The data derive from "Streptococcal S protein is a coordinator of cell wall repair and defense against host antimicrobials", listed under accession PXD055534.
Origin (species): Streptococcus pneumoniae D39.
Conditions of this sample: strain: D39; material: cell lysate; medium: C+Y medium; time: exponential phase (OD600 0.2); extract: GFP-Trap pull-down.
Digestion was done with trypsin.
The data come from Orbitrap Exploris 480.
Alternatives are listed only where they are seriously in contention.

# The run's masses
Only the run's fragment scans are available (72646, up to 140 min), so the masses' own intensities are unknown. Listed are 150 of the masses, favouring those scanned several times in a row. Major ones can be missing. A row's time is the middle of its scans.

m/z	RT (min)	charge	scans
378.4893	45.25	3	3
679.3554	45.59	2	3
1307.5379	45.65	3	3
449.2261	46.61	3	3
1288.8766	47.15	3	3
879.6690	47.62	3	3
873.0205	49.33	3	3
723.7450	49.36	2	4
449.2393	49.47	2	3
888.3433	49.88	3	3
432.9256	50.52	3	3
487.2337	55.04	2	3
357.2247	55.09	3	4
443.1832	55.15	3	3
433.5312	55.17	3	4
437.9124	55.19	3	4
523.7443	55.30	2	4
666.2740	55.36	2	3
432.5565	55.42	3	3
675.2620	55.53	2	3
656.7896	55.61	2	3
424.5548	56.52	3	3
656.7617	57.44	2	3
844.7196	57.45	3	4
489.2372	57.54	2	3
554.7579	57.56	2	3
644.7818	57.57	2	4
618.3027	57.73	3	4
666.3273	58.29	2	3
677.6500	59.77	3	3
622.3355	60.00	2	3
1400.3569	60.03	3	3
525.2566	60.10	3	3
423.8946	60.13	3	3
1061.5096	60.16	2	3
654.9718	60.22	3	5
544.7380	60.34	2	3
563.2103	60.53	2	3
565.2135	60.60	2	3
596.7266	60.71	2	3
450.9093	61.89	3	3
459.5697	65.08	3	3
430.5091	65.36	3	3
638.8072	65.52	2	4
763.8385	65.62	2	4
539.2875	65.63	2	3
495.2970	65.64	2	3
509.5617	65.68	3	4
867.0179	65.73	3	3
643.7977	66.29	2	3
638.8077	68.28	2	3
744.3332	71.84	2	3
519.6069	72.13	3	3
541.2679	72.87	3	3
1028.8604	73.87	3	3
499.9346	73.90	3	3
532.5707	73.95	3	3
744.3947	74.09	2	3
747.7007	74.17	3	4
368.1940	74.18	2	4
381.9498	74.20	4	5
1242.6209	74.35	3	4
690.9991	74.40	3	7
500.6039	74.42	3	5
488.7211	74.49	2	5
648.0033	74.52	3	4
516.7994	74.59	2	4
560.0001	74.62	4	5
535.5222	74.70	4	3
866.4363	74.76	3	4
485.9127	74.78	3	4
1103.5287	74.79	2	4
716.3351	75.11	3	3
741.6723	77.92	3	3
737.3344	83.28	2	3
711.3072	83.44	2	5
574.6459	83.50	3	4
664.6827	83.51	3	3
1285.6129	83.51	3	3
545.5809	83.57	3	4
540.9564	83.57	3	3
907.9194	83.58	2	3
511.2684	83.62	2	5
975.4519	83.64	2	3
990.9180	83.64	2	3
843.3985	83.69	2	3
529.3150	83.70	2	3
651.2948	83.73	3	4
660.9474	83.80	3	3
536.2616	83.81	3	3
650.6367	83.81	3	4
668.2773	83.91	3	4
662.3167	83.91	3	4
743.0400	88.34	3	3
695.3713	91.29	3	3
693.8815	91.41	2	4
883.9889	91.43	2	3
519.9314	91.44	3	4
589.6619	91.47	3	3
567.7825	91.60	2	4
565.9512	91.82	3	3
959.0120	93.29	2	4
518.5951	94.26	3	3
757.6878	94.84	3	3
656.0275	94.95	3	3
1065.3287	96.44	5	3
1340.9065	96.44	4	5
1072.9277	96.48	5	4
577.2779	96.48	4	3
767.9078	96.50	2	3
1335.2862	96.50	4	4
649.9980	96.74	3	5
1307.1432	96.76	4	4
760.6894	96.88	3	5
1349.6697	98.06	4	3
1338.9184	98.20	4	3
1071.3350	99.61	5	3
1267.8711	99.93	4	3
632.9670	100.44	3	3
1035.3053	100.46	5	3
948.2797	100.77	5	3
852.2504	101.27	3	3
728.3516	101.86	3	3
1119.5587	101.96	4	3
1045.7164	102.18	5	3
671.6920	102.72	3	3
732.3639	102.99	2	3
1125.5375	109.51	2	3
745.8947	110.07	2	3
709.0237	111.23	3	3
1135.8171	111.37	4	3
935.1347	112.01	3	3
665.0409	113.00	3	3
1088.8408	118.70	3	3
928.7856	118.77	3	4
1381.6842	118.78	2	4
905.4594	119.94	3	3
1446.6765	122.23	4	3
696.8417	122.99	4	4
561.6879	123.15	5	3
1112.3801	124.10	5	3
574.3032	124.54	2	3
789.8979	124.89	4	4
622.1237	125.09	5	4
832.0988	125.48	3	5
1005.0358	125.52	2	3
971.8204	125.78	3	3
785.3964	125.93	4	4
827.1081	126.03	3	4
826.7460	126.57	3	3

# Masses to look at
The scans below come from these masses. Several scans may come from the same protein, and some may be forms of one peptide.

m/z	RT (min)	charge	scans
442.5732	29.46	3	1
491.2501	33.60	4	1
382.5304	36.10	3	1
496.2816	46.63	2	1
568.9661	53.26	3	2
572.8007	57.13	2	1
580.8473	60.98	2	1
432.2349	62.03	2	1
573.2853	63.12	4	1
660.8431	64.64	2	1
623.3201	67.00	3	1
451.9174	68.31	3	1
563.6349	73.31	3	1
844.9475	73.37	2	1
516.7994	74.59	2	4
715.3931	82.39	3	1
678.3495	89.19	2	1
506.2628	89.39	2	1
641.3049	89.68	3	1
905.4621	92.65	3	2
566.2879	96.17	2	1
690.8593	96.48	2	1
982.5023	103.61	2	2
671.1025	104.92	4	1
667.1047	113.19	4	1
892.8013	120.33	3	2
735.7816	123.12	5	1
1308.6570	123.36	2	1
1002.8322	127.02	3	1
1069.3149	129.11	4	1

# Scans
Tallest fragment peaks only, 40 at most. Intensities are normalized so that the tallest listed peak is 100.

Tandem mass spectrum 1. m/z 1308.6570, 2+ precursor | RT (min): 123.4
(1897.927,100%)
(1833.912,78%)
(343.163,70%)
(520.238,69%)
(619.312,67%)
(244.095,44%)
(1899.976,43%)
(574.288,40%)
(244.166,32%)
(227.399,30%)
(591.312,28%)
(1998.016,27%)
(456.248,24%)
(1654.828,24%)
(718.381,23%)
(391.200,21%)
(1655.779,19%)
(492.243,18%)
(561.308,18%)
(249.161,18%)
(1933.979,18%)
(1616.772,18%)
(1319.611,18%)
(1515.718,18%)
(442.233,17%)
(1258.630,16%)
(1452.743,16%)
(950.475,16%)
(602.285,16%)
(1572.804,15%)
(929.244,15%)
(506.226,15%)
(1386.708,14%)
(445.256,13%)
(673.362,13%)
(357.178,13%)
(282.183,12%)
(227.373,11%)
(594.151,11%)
Fragment annotation: no assignments
Hits: no peptide assigned

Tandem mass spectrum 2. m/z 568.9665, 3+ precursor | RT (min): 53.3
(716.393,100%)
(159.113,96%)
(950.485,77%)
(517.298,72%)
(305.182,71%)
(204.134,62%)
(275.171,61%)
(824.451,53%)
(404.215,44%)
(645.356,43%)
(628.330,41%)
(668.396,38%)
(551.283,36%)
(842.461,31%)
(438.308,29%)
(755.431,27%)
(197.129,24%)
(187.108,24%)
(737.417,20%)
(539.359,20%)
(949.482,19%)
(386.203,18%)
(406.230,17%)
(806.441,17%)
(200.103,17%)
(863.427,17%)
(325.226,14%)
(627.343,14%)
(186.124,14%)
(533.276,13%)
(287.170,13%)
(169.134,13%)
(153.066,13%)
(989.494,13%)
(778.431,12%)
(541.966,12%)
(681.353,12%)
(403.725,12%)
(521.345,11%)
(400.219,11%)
Fragment annotation: 169.134 internal-PV-CO, 186.124 y2-H2O, 187.108 y2-NH3, 197.129 internal-PV, 200.103 internal-AQ, 204.134 y2, 275.171 y3, 325.226 b3, 386.203 y4-H2O, 404.215 y4, 438.308 b4, 517.298 y5, 521.345 b5-H2O, 539.359 b5, 627.343 y6-H2O, 628.330 y6-NH3, 645.356 y6, 668.396 b6, 716.393 y7, 737.417 b7-H2O, 755.431 b7, 824.451 b8-H2O, 842.461 b8, 863.427 y8, 989.494 b9
Hits:
#1 KPVITESSM(ox)AQLEAGK - 0.99
From: Large ribosomal subunit protein uL23 (rplW, Q04MN4)

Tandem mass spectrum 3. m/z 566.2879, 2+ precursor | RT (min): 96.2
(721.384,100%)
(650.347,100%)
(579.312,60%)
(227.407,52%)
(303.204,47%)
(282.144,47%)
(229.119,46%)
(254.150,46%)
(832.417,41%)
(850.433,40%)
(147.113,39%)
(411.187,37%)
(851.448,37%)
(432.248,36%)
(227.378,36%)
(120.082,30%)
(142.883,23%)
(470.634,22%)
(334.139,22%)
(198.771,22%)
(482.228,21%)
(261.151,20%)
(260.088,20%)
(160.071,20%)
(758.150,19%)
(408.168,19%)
Fragment annotation: 120.082 imm(F), 147.113 y1, 229.119 internal-VE, 254.150 a3, 282.144 b3, 303.204 y3, 334.139 internal-FEG, 411.187 b4, 432.248 y4, 482.228 b5, 579.312 y5, 650.347 y6, 721.384 y7, 832.417 y8-H2O, 850.433 y8
Hits:
#1 (pyro)-QAVEAAFEGVK - 0.99
From: Large ribosomal subunit protein uL23 (rplW, Q04MN4)

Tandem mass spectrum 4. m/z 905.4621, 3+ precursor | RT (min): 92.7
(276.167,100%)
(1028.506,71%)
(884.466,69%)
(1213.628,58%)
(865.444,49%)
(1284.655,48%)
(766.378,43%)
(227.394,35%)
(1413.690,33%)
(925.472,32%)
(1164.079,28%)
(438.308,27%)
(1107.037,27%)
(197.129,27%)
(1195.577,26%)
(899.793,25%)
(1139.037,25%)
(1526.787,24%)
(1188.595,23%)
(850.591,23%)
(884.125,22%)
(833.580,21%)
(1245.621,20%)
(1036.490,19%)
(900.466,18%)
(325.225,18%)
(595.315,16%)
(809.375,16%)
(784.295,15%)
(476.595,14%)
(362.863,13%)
Relative to scan 2, the neutral mass is about 1009.49 Da heavier. Recurring here: scan 2's b3 and b4. Moved by the same mass: that scan's y2 to 1213.628 (y10 here), y3 to 1284.655 (y11 here), y4 to 1413.690 (y12 here), y5 to 1526.787 (y13 here).
Fragment annotation: 197.129 internal-PV, 276.167 y2, 325.225 b3, 438.308 b4, 766.378 y6, 865.444 y7, 884.125 prec-CH4SO(3+), 899.793 prec-NH3(3+), 925.472 b17(2+), 1028.506 y8, 1107.037 y20-CH4SO(2+), 1139.037 y20(2+), 1188.595 b11, 1195.577 y21(2+), 1213.628 y10, 1284.655 y11, 1413.690 y12, 1526.787 y13
Hits:
#1 KPVITESSM(ox)AQLEAGKYVFEVDTR - 0.90
From: Large ribosomal subunit protein uL23 (rplW, Q04MN4)

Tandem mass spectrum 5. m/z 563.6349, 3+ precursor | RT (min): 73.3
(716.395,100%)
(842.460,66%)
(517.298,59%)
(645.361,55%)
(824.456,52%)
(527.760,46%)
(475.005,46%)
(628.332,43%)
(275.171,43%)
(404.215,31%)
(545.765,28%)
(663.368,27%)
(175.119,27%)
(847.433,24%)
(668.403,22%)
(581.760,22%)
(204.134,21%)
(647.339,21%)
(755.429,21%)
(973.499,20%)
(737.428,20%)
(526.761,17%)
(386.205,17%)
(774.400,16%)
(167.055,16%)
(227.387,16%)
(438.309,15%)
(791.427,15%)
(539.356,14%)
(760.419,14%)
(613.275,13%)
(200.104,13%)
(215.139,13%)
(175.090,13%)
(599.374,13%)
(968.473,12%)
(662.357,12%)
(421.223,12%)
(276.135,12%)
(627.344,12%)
Relative to scan 2, the neutral mass is about 15.99 Da lighter. The peaks in common include scan 2's b7, b8, y2, y3, y4, y5, y6 and y7. Shifted by that mass: scan 2's b9 to 973.499, y8 to 847.433.
Fragment annotation: 200.104 internal-AQ, 204.134 y2, 215.139 internal-IT, 275.171 y3, 386.205 y4-H2O, 404.215 y4, 438.309 b4, 517.298 y5, 539.356 b5, 627.344 y6-H2O, 628.332 y6-NH3, 645.361 y6, 668.403 b6, 716.395 y7, 737.428 b7-H2O, 755.429 b7, 824.456 b8-H2O, 842.460 b8, 847.433 y8, 973.499 b9
Hits:
#1 KPVITESSMAQLEAGK - 0.99
From: Large ribosomal subunit protein uL23 (rplW, Q04MN4)

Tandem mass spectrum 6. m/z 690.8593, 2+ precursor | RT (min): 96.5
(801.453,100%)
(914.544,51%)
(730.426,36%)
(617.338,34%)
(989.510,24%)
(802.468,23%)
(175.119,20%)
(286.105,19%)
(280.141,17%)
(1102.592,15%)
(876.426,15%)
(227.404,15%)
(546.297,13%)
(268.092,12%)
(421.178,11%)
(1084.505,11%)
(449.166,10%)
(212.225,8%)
Fragment annotation: 175.119 y1, 286.105 b3-H2O, 449.166 b4-H2O, 546.297 y5, 617.338 y6, 730.426 y7, 801.453 y8, 914.544 y9
Hits:
#1 DTSYIALASNAVR - 0.99
From: NADH oxidase (nox, O84925)

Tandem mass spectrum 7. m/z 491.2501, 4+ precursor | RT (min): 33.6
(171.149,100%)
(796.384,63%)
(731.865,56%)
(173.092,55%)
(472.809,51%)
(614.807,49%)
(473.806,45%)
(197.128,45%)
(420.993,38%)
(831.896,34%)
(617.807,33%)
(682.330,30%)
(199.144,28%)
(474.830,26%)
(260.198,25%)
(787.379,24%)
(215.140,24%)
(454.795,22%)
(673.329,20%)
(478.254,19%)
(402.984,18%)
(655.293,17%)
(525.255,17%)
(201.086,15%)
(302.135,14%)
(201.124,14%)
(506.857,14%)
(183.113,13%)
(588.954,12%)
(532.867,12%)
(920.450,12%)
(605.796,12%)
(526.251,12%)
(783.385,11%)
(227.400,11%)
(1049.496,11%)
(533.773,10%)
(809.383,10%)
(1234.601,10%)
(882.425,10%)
Fragment annotation: 171.149 a2, 173.092 internal-TA, 183.113 internal-VT-H2O, 199.144 b2, 201.086 internal-AE, 201.124 internal-VT, 302.135 internal-TAE, 525.255 y8(2+), 526.251 y4, 617.807 y10(2+), 655.293 y5, 673.329 y11-H2O(2+), 682.330 y11(2+), 731.865 y12(2+), 783.385 y6, 787.379 y13-H2O(2+), 796.384 y13(2+), 831.896 y14(2+), 882.425 y15(2+), 920.450 y7, 1049.496 y8, 1234.601 y10
Hits:
#1 VVTAEVEGKEHKESYEK - 0.99
From: NADH oxidase (nox, O84925)

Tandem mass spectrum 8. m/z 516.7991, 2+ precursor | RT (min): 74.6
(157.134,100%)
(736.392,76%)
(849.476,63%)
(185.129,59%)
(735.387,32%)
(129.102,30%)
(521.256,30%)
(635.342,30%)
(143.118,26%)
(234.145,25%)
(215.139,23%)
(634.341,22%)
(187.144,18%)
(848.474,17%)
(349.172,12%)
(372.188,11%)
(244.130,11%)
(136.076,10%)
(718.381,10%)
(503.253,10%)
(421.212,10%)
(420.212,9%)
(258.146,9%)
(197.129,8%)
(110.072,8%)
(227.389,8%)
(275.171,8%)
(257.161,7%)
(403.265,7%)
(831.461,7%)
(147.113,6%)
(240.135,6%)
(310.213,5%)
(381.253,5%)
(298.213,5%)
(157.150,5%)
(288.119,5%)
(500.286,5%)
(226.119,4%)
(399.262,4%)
Fragment annotation: 129.102 y1-H2O, 147.113 y1, 157.134 a2, 185.129 b2, 187.144 internal-IT-CO, 197.129 internal-IT-H2O, 215.139 internal-IT, 234.145 y2, 288.119 internal-TAD, 298.213 b3, 349.172 y3, 381.253 b4-H2O, 399.262 b4, 420.212 y4, 521.256 y5, 634.341 y6, 735.387 y7, 848.474 y8
Hits:
#1 AIITLTADSK - 0.99
From: Large ribosomal subunit protein uL23 (rplW, Q04MN4)

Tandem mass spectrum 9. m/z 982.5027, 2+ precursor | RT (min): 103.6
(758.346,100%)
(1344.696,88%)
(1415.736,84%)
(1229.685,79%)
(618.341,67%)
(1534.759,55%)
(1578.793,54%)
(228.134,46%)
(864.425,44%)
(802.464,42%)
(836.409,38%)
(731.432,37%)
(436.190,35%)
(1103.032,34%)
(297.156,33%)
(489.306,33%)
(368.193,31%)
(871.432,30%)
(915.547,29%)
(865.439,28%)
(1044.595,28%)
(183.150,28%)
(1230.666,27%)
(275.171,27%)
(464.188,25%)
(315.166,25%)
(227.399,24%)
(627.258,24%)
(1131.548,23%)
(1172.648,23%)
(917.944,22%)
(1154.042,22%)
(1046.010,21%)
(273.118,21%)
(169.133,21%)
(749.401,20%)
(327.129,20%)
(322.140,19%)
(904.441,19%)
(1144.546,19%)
Fragment annotation: 228.134 b2, 273.118 internal-NSA, 275.171 y2, 297.156 b3-H2O, 315.166 b3, 322.140 internal-SAY, 368.193 b4-H2O, 489.306 y4, 618.341 y5, 731.432 y6, 802.464 y7, 915.547 y8, 1044.595 y9, 1172.648 y11, 1229.685 y12, 1344.696 y13, 1415.736 y14, 1578.793 y15
Hits:
#1 LNSAYADGGAELAIETIQK - 0.99
From: Transcriptional regulator, putative (SPD_1741, A0A0H2ZNL9)

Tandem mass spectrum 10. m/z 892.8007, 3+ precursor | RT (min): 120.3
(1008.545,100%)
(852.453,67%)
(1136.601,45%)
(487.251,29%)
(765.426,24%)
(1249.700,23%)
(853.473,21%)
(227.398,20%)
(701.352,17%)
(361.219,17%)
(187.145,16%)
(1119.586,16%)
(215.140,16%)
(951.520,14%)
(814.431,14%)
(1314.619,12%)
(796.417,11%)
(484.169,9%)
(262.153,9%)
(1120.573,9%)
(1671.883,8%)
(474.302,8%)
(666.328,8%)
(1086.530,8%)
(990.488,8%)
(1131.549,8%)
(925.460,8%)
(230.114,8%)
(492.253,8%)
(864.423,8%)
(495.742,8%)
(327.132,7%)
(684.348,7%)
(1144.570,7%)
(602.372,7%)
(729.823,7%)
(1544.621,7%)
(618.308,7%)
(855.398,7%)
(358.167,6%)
Fragment annotation: 187.145 a2, 215.140 b2, 230.114 internal-TQ, 262.153 y2, 361.219 y3, 474.302 y4, 602.372 y5, 701.352 b6, 765.426 y6, 796.417 b7-H2O, 814.431 b7, 852.453 y7, 925.460 b8-NH3, 951.520 y8, 1008.545 y9, 1119.586 y10-NH3, 1136.601 y10, 1249.700 y11, 1314.619 b12
Hits:
#1 TIETQQLQGEGEILQGVSYQIVSR - 0.99
From: Transcriptional regulator, putative (SPD_1741, A0A0H2ZNL9)

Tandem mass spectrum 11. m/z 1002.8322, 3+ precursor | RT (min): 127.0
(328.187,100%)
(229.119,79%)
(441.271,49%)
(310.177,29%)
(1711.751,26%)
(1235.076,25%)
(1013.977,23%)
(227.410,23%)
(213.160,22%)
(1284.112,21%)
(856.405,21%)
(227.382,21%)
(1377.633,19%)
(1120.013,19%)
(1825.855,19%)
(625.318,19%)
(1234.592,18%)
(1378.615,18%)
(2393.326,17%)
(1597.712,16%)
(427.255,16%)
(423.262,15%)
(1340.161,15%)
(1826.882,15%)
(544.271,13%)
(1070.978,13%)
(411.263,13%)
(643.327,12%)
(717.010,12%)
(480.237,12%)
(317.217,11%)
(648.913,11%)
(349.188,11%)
Fragment annotation: 213.160 internal-VL, 229.119 b2, 310.177 b3-H2O, 328.187 b3, 349.188 y3, 423.262 b4-H2O, 427.255 internal-VLVD, 441.271 b4, 480.237 y4, 856.405 y7, 1120.013 y19(2+), 1340.161 y23(2+), 1377.633 y11, 1597.712 y13, 1711.751 y14
Hits:
#1 EVVLVDIVDTVLNGYYDKDFTQMMAK - 0.90
From: NADH oxidase (nox, O84925)

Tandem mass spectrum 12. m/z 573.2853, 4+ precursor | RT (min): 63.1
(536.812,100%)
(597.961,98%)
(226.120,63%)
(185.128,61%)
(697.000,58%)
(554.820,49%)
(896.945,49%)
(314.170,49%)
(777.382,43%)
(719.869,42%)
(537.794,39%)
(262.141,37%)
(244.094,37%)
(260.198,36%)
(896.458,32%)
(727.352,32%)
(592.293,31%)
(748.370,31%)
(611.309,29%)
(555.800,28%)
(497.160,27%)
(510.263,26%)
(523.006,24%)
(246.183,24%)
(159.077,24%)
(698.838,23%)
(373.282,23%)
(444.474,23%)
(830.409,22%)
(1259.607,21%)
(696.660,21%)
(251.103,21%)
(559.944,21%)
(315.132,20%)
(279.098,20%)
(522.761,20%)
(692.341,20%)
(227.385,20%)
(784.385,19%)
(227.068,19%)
Fragment annotation: 185.128 b2, 262.141 y2, 315.132 internal-QDA, 510.263 y4, 597.961 y17(3+), 611.309 y5, 698.838 y13(2+), 727.352 y14(2+), 748.370 y6, 896.458 y17(2+), 1259.607 y12
Hits:
#1 AIQDAPQLGHGSGPVNHTTFKD - 0.90
From: Hydroxymethylpyrimidine/phosphomethylpyrimidine kinase (thiD, A0A0H2ZP09)

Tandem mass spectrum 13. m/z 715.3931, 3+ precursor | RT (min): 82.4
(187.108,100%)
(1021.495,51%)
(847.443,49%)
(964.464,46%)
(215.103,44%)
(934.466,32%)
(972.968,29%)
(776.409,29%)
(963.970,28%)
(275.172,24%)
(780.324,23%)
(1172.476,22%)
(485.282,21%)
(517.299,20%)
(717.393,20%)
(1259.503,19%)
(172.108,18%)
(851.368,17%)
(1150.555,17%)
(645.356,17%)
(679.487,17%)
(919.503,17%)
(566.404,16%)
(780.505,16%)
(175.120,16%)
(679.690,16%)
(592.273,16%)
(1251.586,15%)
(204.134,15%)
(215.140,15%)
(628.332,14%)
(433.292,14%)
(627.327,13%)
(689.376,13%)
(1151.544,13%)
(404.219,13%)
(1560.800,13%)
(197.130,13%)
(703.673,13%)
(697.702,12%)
Compared with scan 5, the neutral mass is about 455.27 Da heavier. Shared peaks include scan 5's y2, y3, y4, y5, y6 and y8.
Fragment annotation: 187.108 a2, 197.130 internal-PV, 204.134 y2, 215.103 b2, 215.140 internal-IT, 275.172 y3, 404.219 y4, 517.299 y5, 628.332 y6-NH3, 645.356 y6, 780.505 b7, 847.443 y8, 934.466 y9, 1021.495 y10, 1150.555 y11, 1251.586 y12, 1560.800 y15
Hits:
#1 DVIKKPVITESSMAQLEAGK - 0.99
From: Large ribosomal subunit protein uL23 (rplW, Q04MN4)

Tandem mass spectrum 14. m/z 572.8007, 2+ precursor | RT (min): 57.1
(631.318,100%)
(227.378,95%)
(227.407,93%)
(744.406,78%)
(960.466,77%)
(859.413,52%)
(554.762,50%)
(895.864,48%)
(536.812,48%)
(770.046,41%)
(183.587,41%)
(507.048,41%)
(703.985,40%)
Fragment annotation: 631.318 y5, 744.406 y6, 859.413 y7, 960.466 y8
Hits:
#1 LATDIENNVR - 0.90
From: Cell division protein FtsX (ftsX, Q04LE4)

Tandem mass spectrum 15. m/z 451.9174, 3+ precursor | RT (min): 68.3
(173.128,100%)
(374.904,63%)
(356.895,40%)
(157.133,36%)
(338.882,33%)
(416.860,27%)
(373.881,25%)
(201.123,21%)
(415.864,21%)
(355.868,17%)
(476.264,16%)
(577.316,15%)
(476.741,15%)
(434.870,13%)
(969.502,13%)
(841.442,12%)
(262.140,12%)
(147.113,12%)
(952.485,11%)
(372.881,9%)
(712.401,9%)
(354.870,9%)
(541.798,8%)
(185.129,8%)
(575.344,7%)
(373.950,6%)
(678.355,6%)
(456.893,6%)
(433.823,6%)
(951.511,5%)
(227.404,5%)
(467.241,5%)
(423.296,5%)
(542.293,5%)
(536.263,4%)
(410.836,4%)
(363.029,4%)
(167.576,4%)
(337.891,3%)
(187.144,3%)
Fragment annotation: 147.113 y1, 157.133 internal-LA-CO, 173.128 a2, 185.129 internal-LA, 201.123 b2, 262.140 y2, 476.741 y8-NH3(2+), 541.798 y9(2+), 575.344 y5, 577.316 y10(2+), 712.401 y6, 841.442 y7, 969.502 y8
Hits:
#1 SLAIQEHVTIDK - 0.99
From: NADH oxidase (nox, O84925)

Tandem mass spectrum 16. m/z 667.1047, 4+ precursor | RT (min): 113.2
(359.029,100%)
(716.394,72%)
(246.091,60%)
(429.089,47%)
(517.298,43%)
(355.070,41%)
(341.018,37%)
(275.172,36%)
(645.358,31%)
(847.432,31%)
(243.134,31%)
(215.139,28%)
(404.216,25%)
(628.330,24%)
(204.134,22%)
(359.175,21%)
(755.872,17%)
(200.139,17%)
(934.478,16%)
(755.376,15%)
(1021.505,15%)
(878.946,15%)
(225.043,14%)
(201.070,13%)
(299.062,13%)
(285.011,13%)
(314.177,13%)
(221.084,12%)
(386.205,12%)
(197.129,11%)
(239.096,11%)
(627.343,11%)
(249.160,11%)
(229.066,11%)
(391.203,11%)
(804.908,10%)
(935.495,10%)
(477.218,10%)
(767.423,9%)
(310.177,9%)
Against scan 13, the neutral mass is about 521.23 Da heavier. Shared peaks include that scan's y2, y3, y4, y5, y6, y8 and y10.
Fragment annotation: 197.129 internal-PV, 204.134 y2, 215.139 internal-IT, 229.066 b2-NH3, 243.134 internal-LE, 246.091 b2, 275.172 y3, 314.177 y6-H2O(2+), 359.175 b3, 386.205 y4-H2O, 404.216 y4, 517.298 y5, 627.343 y6-H2O, 628.330 y6-NH3, 645.358 y6, 716.394 y7, 847.432 y8, 1021.505 y10
Hits:
#1 MNLYDVIKKPVITESSMAQLEAGK - 0.90
From: Large ribosomal subunit protein uL23 (rplW, Q04MN4)

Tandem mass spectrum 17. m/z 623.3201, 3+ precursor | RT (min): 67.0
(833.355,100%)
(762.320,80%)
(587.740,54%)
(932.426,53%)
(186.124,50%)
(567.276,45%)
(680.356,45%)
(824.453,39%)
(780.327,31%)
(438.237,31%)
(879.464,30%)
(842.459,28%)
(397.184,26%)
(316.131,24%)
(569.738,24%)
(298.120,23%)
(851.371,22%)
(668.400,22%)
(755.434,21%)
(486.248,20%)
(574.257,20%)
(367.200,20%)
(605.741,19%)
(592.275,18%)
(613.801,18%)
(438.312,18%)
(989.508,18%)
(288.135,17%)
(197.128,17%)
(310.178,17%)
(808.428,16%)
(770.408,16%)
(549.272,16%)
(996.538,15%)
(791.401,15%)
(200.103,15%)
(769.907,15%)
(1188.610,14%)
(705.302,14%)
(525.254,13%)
Relative to scan 2, the neutral mass is about 163.06 Da heavier. Shared peaks include scan 2's b4, b6, b7, b8 and b9. Moved by the same mass: that scan's y2 to 367.200 (y3 here), y3 to 438.237 (y4 here), y4 to 567.276 (y5 here), y5 to 680.356 (y6 here), y6 to 808.428 (y7 here).
Fragment annotation: 310.178 y2, 367.200 y3, 438.237 y4, 438.312 b4, 486.248 b9-H2O(2+), 549.272 y5-H2O, 567.276 y5, 592.275 y11-NH3(2+), 668.400 b6, 680.356 y6, 755.434 b7, 791.401 y7-NH3, 808.428 y7, 824.453 b8-H2O, 842.459 b8, 879.464 y8, 989.508 b9, 996.538 b10-CH4SO, 1188.610 b11
Hits:
#1 KPVITESSM(ox)AQLEAGKY - 0.99
From: Large ribosomal subunit protein uL23 (rplW, Q04MN4)

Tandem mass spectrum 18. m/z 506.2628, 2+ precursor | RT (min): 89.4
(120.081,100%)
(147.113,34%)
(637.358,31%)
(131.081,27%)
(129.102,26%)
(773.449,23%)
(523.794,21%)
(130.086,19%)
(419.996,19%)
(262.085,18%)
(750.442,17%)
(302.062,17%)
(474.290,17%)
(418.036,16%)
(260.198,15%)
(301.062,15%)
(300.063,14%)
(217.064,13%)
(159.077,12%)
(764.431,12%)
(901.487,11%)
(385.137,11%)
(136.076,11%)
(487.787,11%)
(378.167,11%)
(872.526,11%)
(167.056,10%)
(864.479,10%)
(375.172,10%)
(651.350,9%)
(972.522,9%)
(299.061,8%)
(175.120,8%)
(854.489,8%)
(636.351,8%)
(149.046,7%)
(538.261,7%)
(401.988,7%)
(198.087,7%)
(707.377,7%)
Fragment annotation: 129.102 y1-H2O, 130.086 y1-NH3, 136.076 imm(Y), 147.113 y1, 198.087 b2-CH4SO, 260.198 y2, 262.085 b2, 375.172 b3, 378.167 internal-YDV, 474.290 y4, 637.358 y5, 750.442 y6, 864.479 y7
Hits:
#1 M(ox)NLYDVIK - 0.99
From: Large ribosomal subunit protein uL23 (rplW, Q04MN4)
Likely co-fragmented peptide: SAGTAGVAHLISFER, 3+, precursor 505.94. Ions: 159.077 b2, 175.120 y1, 538.261 y4, 651.350 y5, 764.431 y6, 901.487 y7, 972.522 y8

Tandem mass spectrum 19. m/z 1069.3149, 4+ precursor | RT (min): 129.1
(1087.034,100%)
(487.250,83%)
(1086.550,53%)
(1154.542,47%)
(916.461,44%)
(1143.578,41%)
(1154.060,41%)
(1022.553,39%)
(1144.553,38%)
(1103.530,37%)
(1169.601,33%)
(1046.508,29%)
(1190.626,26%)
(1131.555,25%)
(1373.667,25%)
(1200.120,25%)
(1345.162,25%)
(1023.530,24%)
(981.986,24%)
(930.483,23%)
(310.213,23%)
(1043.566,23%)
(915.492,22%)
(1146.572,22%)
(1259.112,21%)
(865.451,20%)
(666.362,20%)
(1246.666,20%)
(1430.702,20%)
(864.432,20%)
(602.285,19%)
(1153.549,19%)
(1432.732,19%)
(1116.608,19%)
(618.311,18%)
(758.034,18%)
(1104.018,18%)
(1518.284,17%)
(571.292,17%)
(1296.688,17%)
Fragment annotation: 602.285 b6-H2O, 666.362 y5, 915.492 y16(2+), 1022.553 y9, 1043.566 y28(3+), 1116.608 y20(2+), 1146.572 b11, 1169.601 y10, 1246.666 y22(2+), 1430.702 y12, 1432.732 b14-NH3
Hits:
#1 YAATVNGLINEFVGSFVLFFAALGLTKNFFGAEVLQFMK - 0.60
From: Glycerol uptake facilitator protein, putative (SPD_1320, A0A0H2ZLY2), if the peptide is right

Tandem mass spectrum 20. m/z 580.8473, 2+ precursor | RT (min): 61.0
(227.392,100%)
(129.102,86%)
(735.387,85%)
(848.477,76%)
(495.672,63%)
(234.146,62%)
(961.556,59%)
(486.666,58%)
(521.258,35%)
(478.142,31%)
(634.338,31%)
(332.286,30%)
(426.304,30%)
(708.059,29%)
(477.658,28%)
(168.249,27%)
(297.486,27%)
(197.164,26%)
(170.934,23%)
Against scan 8, this peptide measures about 128.10 Da heavier. The peaks in common include that scan's y2, y5, y6, y7 and y8. Moved by the same mass: that scan's b3 to 426.304 (b4 here).
Fragment annotation: 129.102 y1-H2O, 234.146 y2, 426.304 b4, 521.258 y5, 634.338 y6, 735.387 y7, 848.477 y8, 961.556 y9
Hits:
#1 KAIITLTADSK - 0.99
From: Large ribosomal subunit protein uL23 (rplW, Q04MN4)

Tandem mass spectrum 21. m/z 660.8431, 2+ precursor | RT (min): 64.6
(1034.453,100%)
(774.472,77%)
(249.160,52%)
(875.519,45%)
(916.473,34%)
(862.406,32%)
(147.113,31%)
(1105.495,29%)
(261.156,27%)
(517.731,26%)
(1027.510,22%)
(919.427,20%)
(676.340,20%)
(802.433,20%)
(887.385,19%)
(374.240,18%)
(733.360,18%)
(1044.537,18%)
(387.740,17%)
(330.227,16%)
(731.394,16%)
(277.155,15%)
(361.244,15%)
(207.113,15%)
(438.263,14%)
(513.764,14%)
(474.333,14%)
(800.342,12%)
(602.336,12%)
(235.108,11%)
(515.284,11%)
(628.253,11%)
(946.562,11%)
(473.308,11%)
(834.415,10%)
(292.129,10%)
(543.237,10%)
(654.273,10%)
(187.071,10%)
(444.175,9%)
Fragment annotation: 147.113 y1, 249.160 a2, 261.156 y2, 277.155 b2, 374.240 y3, 444.175 internal-NAEE, 473.308 y4, 513.764 y9-H2O(2+), 731.394 y6, 802.433 y7, 916.473 y8, 1027.510 y9-NH3, 1044.537 y9
Hits:
#1 LYQNAEEVINK - 0.99
From: NADH oxidase (nox, O84925)

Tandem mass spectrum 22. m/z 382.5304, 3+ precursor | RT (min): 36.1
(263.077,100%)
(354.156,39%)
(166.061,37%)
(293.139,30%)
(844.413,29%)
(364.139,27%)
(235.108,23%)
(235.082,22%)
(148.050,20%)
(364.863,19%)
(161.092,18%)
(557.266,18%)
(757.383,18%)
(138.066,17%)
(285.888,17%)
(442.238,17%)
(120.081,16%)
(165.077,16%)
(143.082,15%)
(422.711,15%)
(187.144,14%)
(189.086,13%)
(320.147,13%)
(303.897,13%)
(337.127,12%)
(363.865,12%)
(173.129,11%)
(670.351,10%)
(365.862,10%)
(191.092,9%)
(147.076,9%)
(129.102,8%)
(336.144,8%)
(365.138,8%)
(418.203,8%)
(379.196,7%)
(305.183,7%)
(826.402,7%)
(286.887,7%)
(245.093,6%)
Fragment annotation: 129.102 y1-H2O, 161.092 a2, 189.086 b2, 305.183 y3, 379.196 y7(2+), 422.711 y8(2+), 442.238 y4, 557.266 y5, 670.351 y6, 757.383 y7, 826.402 y8-H2O, 844.413 y8
Hits:
#1 STISSIDHGTK - 0.99
From: Glycerol uptake facilitator protein, putative (SPD_1320, A0A0H2ZLY2)

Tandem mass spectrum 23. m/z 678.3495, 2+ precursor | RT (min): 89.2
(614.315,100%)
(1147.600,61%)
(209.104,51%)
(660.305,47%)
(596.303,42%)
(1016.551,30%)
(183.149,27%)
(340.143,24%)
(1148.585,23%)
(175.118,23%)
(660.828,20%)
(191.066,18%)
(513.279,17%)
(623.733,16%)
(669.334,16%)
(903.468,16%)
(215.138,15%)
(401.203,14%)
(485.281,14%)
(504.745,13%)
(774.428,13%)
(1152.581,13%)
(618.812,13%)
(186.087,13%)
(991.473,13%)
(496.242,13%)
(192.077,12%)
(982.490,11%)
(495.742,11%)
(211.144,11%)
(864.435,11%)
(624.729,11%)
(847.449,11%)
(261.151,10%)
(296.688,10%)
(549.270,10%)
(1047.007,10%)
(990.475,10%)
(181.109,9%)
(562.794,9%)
Fragment annotation: 175.118 y1, 181.109 a2, 209.104 b2, 340.143 b3, 669.334 prec-H2O(2+), 774.428 y6, 903.468 y7, 1016.551 y8, 1147.600 y9
Hits:
#1 AHMLEMQNILR - 0.50
#2 AHMLEMQNLLR - 0.50
The sequence fits with Ile and with Leu.
From: Transcriptional regulator, putative (SPD_1741, A0A0H2ZNL9)

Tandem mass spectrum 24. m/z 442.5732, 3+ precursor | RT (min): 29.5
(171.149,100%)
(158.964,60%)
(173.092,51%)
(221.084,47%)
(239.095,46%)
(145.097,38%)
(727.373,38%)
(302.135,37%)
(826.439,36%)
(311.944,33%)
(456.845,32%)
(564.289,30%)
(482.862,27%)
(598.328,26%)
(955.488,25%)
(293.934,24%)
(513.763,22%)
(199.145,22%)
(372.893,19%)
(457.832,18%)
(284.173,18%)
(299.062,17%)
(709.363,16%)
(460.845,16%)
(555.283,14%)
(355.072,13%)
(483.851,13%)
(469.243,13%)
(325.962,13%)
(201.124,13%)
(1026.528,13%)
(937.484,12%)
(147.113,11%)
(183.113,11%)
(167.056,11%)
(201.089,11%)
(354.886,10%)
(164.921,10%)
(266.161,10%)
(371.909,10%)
Against scan 7, this peptide measures about 636.27 Da lighter. Shared peaks include scan 7's b2. Moved by the same mass, divided by the ion's charge: that scan's y6 to 147.113 (y1 here), y7 to 284.173 (y2 here), y10 to 598.328 (y5 here), y14(2+) to 513.763 (y9(2+) here), y15(2+) to 564.289 (y10(2+) here).
Fragment annotation: 145.097 internal-TA-CO, 147.113 y1, 171.149 a2, 173.092 internal-TA, 183.113 internal-VT-H2O, 199.145 b2, 201.089 internal-AE, 201.124 internal-VT, 266.161 y2-H2O, 284.173 y2, 302.135 internal-TAE, 469.243 y8-H2O(2+), 513.763 y9(2+), 555.283 y10-H2O(2+), 564.289 y10(2+), 598.328 y5, 709.363 y6-H2O, 727.373 y6, 826.439 y7, 937.484 y8-H2O, 955.488 y8, 1026.528 y9
Hits:
#1 VVTAEVEGKEHK - 0.99
From: NADH oxidase (nox, O84925)

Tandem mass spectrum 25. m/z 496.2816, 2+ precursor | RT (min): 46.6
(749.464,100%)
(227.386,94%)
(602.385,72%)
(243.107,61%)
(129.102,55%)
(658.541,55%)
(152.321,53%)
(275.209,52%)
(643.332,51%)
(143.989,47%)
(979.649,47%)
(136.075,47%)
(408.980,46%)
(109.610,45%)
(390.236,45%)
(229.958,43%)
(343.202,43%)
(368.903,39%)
Fragment annotation: 129.102 y1-H2O, 243.107 b3, 275.209 y2, 390.236 y3, 602.385 y5, 749.464 y6
Hits:
#1 NGAFLVDKK - 0.99
From: NADH oxidase (nox, O84925)

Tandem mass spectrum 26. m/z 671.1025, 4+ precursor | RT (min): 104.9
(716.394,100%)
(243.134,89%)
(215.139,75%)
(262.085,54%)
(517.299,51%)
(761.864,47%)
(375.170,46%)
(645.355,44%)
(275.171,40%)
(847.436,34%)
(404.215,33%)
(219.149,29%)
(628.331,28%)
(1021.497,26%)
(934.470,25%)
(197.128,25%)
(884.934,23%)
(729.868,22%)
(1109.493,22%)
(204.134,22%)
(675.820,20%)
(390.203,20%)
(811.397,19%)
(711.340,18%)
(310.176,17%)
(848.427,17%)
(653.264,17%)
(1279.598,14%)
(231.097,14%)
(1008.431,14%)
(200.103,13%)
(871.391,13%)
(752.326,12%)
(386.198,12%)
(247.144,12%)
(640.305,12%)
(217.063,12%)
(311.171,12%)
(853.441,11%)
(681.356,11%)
Compared with scan 16, the neutral mass is about 15.99 Da heavier. Recurring here: scan 16's y2, y3, y4, y5, y6, y7, y8 and y10. Shifted by that mass: that scan's b2 to 262.085, b3 to 375.170.
Fragment annotation: 197.128 internal-PV, 200.103 internal-AQ, 204.134 y2, 215.139 internal-IT, 231.097 internal-TE, 243.134 internal-LE, 262.085 b2, 275.171 y3, 311.171 b3-CH4SO, 375.170 b3, 404.215 y4, 517.299 y5, 628.331 y6-NH3, 645.355 y6, 653.264 b5, 716.394 y7, 752.326 b6, 847.436 y8, 934.470 y9, 1021.497 y10
Hits:
#1 M(ox)NLYDVIKKPVITESSMAQLEAGK - 0.99
From: Large ribosomal subunit protein uL23 (rplW, Q04MN4)

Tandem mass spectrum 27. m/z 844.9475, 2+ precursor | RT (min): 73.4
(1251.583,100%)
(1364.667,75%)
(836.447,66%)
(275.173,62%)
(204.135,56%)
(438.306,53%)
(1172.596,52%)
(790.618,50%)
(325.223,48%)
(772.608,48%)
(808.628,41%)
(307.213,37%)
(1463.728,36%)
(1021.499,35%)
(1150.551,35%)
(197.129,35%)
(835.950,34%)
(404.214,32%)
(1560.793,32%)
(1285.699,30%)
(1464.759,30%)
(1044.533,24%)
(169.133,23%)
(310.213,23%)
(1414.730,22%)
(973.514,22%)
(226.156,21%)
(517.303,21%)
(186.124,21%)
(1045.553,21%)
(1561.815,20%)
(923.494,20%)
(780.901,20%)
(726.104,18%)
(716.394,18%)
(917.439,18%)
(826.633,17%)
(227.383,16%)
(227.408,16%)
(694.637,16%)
Same neutral mass as scan 5, at another charge and at about the same time. The peaks in common include scan 5's b4, b9, y2, y3, y4, y5 and y7.
Fragment annotation: 169.133 internal-PV-CO, 186.124 y2-H2O, 197.129 internal-PV, 204.135 y2, 226.156 b2, 275.173 y3, 307.213 b3-H2O, 310.213 internal-PVI, 325.223 b3, 404.214 y4, 438.306 b4, 517.303 y5, 716.394 y7, 780.901 y15(2+), 835.950 prec-H2O(2+), 836.447 prec-NH3(2+), 917.439 y9-NH3, 973.514 b9, 1021.499 y10, 1044.533 b10, 1150.551 y11, 1172.596 b11, 1251.583 y12, 1285.699 b12, 1364.667 y13, 1414.730 b13, 1463.728 y14, 1560.793 y15
Hits:
#1 KPVITESSMAQLEAGK - 0.99
From: Large ribosomal subunit protein uL23 (rplW, Q04MN4)

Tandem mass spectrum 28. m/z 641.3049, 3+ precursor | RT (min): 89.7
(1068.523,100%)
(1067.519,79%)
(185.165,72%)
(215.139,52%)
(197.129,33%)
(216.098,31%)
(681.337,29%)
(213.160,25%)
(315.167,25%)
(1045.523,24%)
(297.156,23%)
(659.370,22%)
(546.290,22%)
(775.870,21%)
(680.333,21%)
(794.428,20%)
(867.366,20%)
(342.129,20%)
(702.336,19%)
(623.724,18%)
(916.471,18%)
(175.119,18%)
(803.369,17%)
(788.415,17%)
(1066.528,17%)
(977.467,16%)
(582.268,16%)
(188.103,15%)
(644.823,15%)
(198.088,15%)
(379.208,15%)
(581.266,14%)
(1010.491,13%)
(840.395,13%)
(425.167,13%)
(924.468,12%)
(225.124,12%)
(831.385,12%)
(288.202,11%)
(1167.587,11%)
Fragment annotation: 175.119 y1, 215.139 a2, 225.124 b2-H2O, 288.202 y2, 546.290 y4, 644.823 y10(2+), 659.370 y5, 702.336 y11(2+), 775.870 y12(2+), 788.415 y6, 831.385 y13-H2O(2+), 840.395 y13(2+), 916.471 y7, 1045.523 y8
Hits:
#1 EIEFDDKEQELEELR - 0.99
From: Uncharacterized protein (SPD_0369, A0A0H2ZR51)

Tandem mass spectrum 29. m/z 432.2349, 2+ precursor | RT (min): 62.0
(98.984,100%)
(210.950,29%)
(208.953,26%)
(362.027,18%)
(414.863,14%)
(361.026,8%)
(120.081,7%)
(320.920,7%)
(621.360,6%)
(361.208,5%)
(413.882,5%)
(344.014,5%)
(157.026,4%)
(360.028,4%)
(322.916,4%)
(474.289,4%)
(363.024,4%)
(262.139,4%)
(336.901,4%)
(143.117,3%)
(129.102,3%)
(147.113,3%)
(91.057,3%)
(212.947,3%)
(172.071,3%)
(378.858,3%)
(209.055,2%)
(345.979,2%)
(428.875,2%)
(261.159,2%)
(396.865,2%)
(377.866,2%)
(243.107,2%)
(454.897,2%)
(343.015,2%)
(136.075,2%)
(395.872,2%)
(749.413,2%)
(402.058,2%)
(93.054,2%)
Against scan 25, the neutral mass is about 128.09 Da lighter. The peaks in common include that scan's b3. Shifted by that mass: scan 25's y2 to 147.113 (y1 here), y3 to 262.139 (y2 here), y5 to 474.289 (y4 here), y6 to 621.360 (y5 here).
Fragment annotation: 120.081 imm(F), 129.102 y1-H2O, 147.113 y1, 172.071 b2, 243.107 b3, 262.139 y2, 361.208 y3, 474.289 y4, 621.360 y5, 749.413 y7
Hits:
#1 NGAFLVDK - 0.90
From: NADH oxidase (nox, O84925)

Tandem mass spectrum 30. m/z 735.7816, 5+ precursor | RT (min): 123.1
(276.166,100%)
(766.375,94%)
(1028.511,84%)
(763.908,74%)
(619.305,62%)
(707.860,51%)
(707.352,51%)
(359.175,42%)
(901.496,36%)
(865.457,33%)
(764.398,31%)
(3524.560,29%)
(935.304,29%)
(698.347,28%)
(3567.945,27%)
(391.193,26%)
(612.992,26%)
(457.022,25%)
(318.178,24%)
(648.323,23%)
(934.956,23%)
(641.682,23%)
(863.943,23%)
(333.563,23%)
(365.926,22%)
Compared with scan 4, this peptide measures about 960.51 Da heavier. The peaks in common include that scan's y2, y6, y7 and y8.
Fragment annotation: 276.166 y2, 359.175 b3, 391.193 y3, 619.305 y5, 698.347 y12-H2O(2+), 707.352 y12(2+), 707.860 y12(2+) M+1, 763.908 y13(2+), 766.375 y6, 865.457 y7, 1028.511 y8
Hits:
#1 MNLYDVIKKPVITESSMAQLEAGKYVFEVDTR - 0.90
From: Large ribosomal subunit protein uL23 (rplW, Q04MN4)

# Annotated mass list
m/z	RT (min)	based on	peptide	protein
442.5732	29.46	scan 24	VVTAEVEGKEHK	nox
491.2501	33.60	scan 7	VVTAEVEGKEHKESYEK	nox
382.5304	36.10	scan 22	STISSIDHGTK	Glycerol uptake facilitator protein, putative (A0A0H2ZLY2)
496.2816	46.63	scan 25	NGAFLVDKK	nox
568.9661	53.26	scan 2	KPVITESSM(ox)AQLEAGK	rplW
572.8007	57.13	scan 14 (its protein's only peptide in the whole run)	LATDIENNVR	ftsX (rests on one peptide)
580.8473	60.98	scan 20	KAIITLTADSK	rplW
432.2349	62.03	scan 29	NGAFLVDK	nox
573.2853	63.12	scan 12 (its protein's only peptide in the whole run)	AIQDAPQLGHGSGPVNHTTFKD	thiD (rests on one peptide)
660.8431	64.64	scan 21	LYQNAEEVINK	nox
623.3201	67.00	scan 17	KPVITESSM(ox)AQLEAGKY	rplW
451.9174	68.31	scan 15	SLAIQEHVTIDK	nox
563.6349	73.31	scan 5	KPVITESSMAQLEAGK	rplW
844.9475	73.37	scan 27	KPVITESSMAQLEAGK	rplW
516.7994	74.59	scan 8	AIITLTADSK	rplW
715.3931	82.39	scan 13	DVIKKPVITESSMAQLEAGK	rplW
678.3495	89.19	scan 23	AHMLEMQNILR (I or L uncertain)	Transcriptional regulator, putative (A0A0H2ZNL9)
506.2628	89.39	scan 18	M(ox)NLYDVIK	rplW
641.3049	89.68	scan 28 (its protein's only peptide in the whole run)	EIEFDDKEQELEELR	Uncharacterized protein (A0A0H2ZR51) (rests on one peptide)
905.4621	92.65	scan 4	KPVITESSM(ox)AQLEAGKYVFEVDTR	rplW
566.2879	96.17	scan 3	(pyro)-QAVEAAFEGVK	rplW
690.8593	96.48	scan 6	DTSYIALASNAVR	nox
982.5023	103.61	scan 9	LNSAYADGGAELAIETIQK	Transcriptional regulator, putative (A0A0H2ZNL9)
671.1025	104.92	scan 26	M(ox)NLYDVIKKPVITESSMAQLEAGK	rplW
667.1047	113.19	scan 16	MNLYDVIKKPVITESSMAQLEAGK	rplW
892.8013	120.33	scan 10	TIETQQLQGEGEILQGVSYQIVSR	Transcriptional regulator, putative (A0A0H2ZNL9)
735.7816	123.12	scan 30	MNLYDVIKKPVITESSMAQLEAGKYVFEVDTR	rplW
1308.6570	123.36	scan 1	unassigned	-
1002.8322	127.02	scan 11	EVVLVDIVDTVLNGYYDKDFTQMMAK	nox
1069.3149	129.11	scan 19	YAATVNGLINEFVGSFVLFFAALGLTKNFFGAEVLQFMK (uncertain)	Glycerol uptake facilitator protein, putative (A0A0H2ZLY2), if the peptide is right

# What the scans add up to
- Scans 2, 3, 4, 5, 8, 13, 16, 17, 18, 20, 26, 27 and 30: 10 peptides of Large ribosomal subunit protein uL23 (rplW, Q04MN4). These scans cover residues 1-32, 40-50 and 78-88 of its 98 residues.
- Scans 6, 7, 11, 15, 21, 24, 25 and 29: 8 peptides of NADH oxidase (nox, O84925). These scans cover residues 90-106, 144-154, 187-212, 273-281, 305-317 and 420-431 of its 459 residues.
- Scans 9, 10 and 23: 3 peptides of Transcriptional regulator, putative (SPD_1741, A0A0H2ZNL9). These scans cover residues 117-135 and 272-306 of its 338 residues.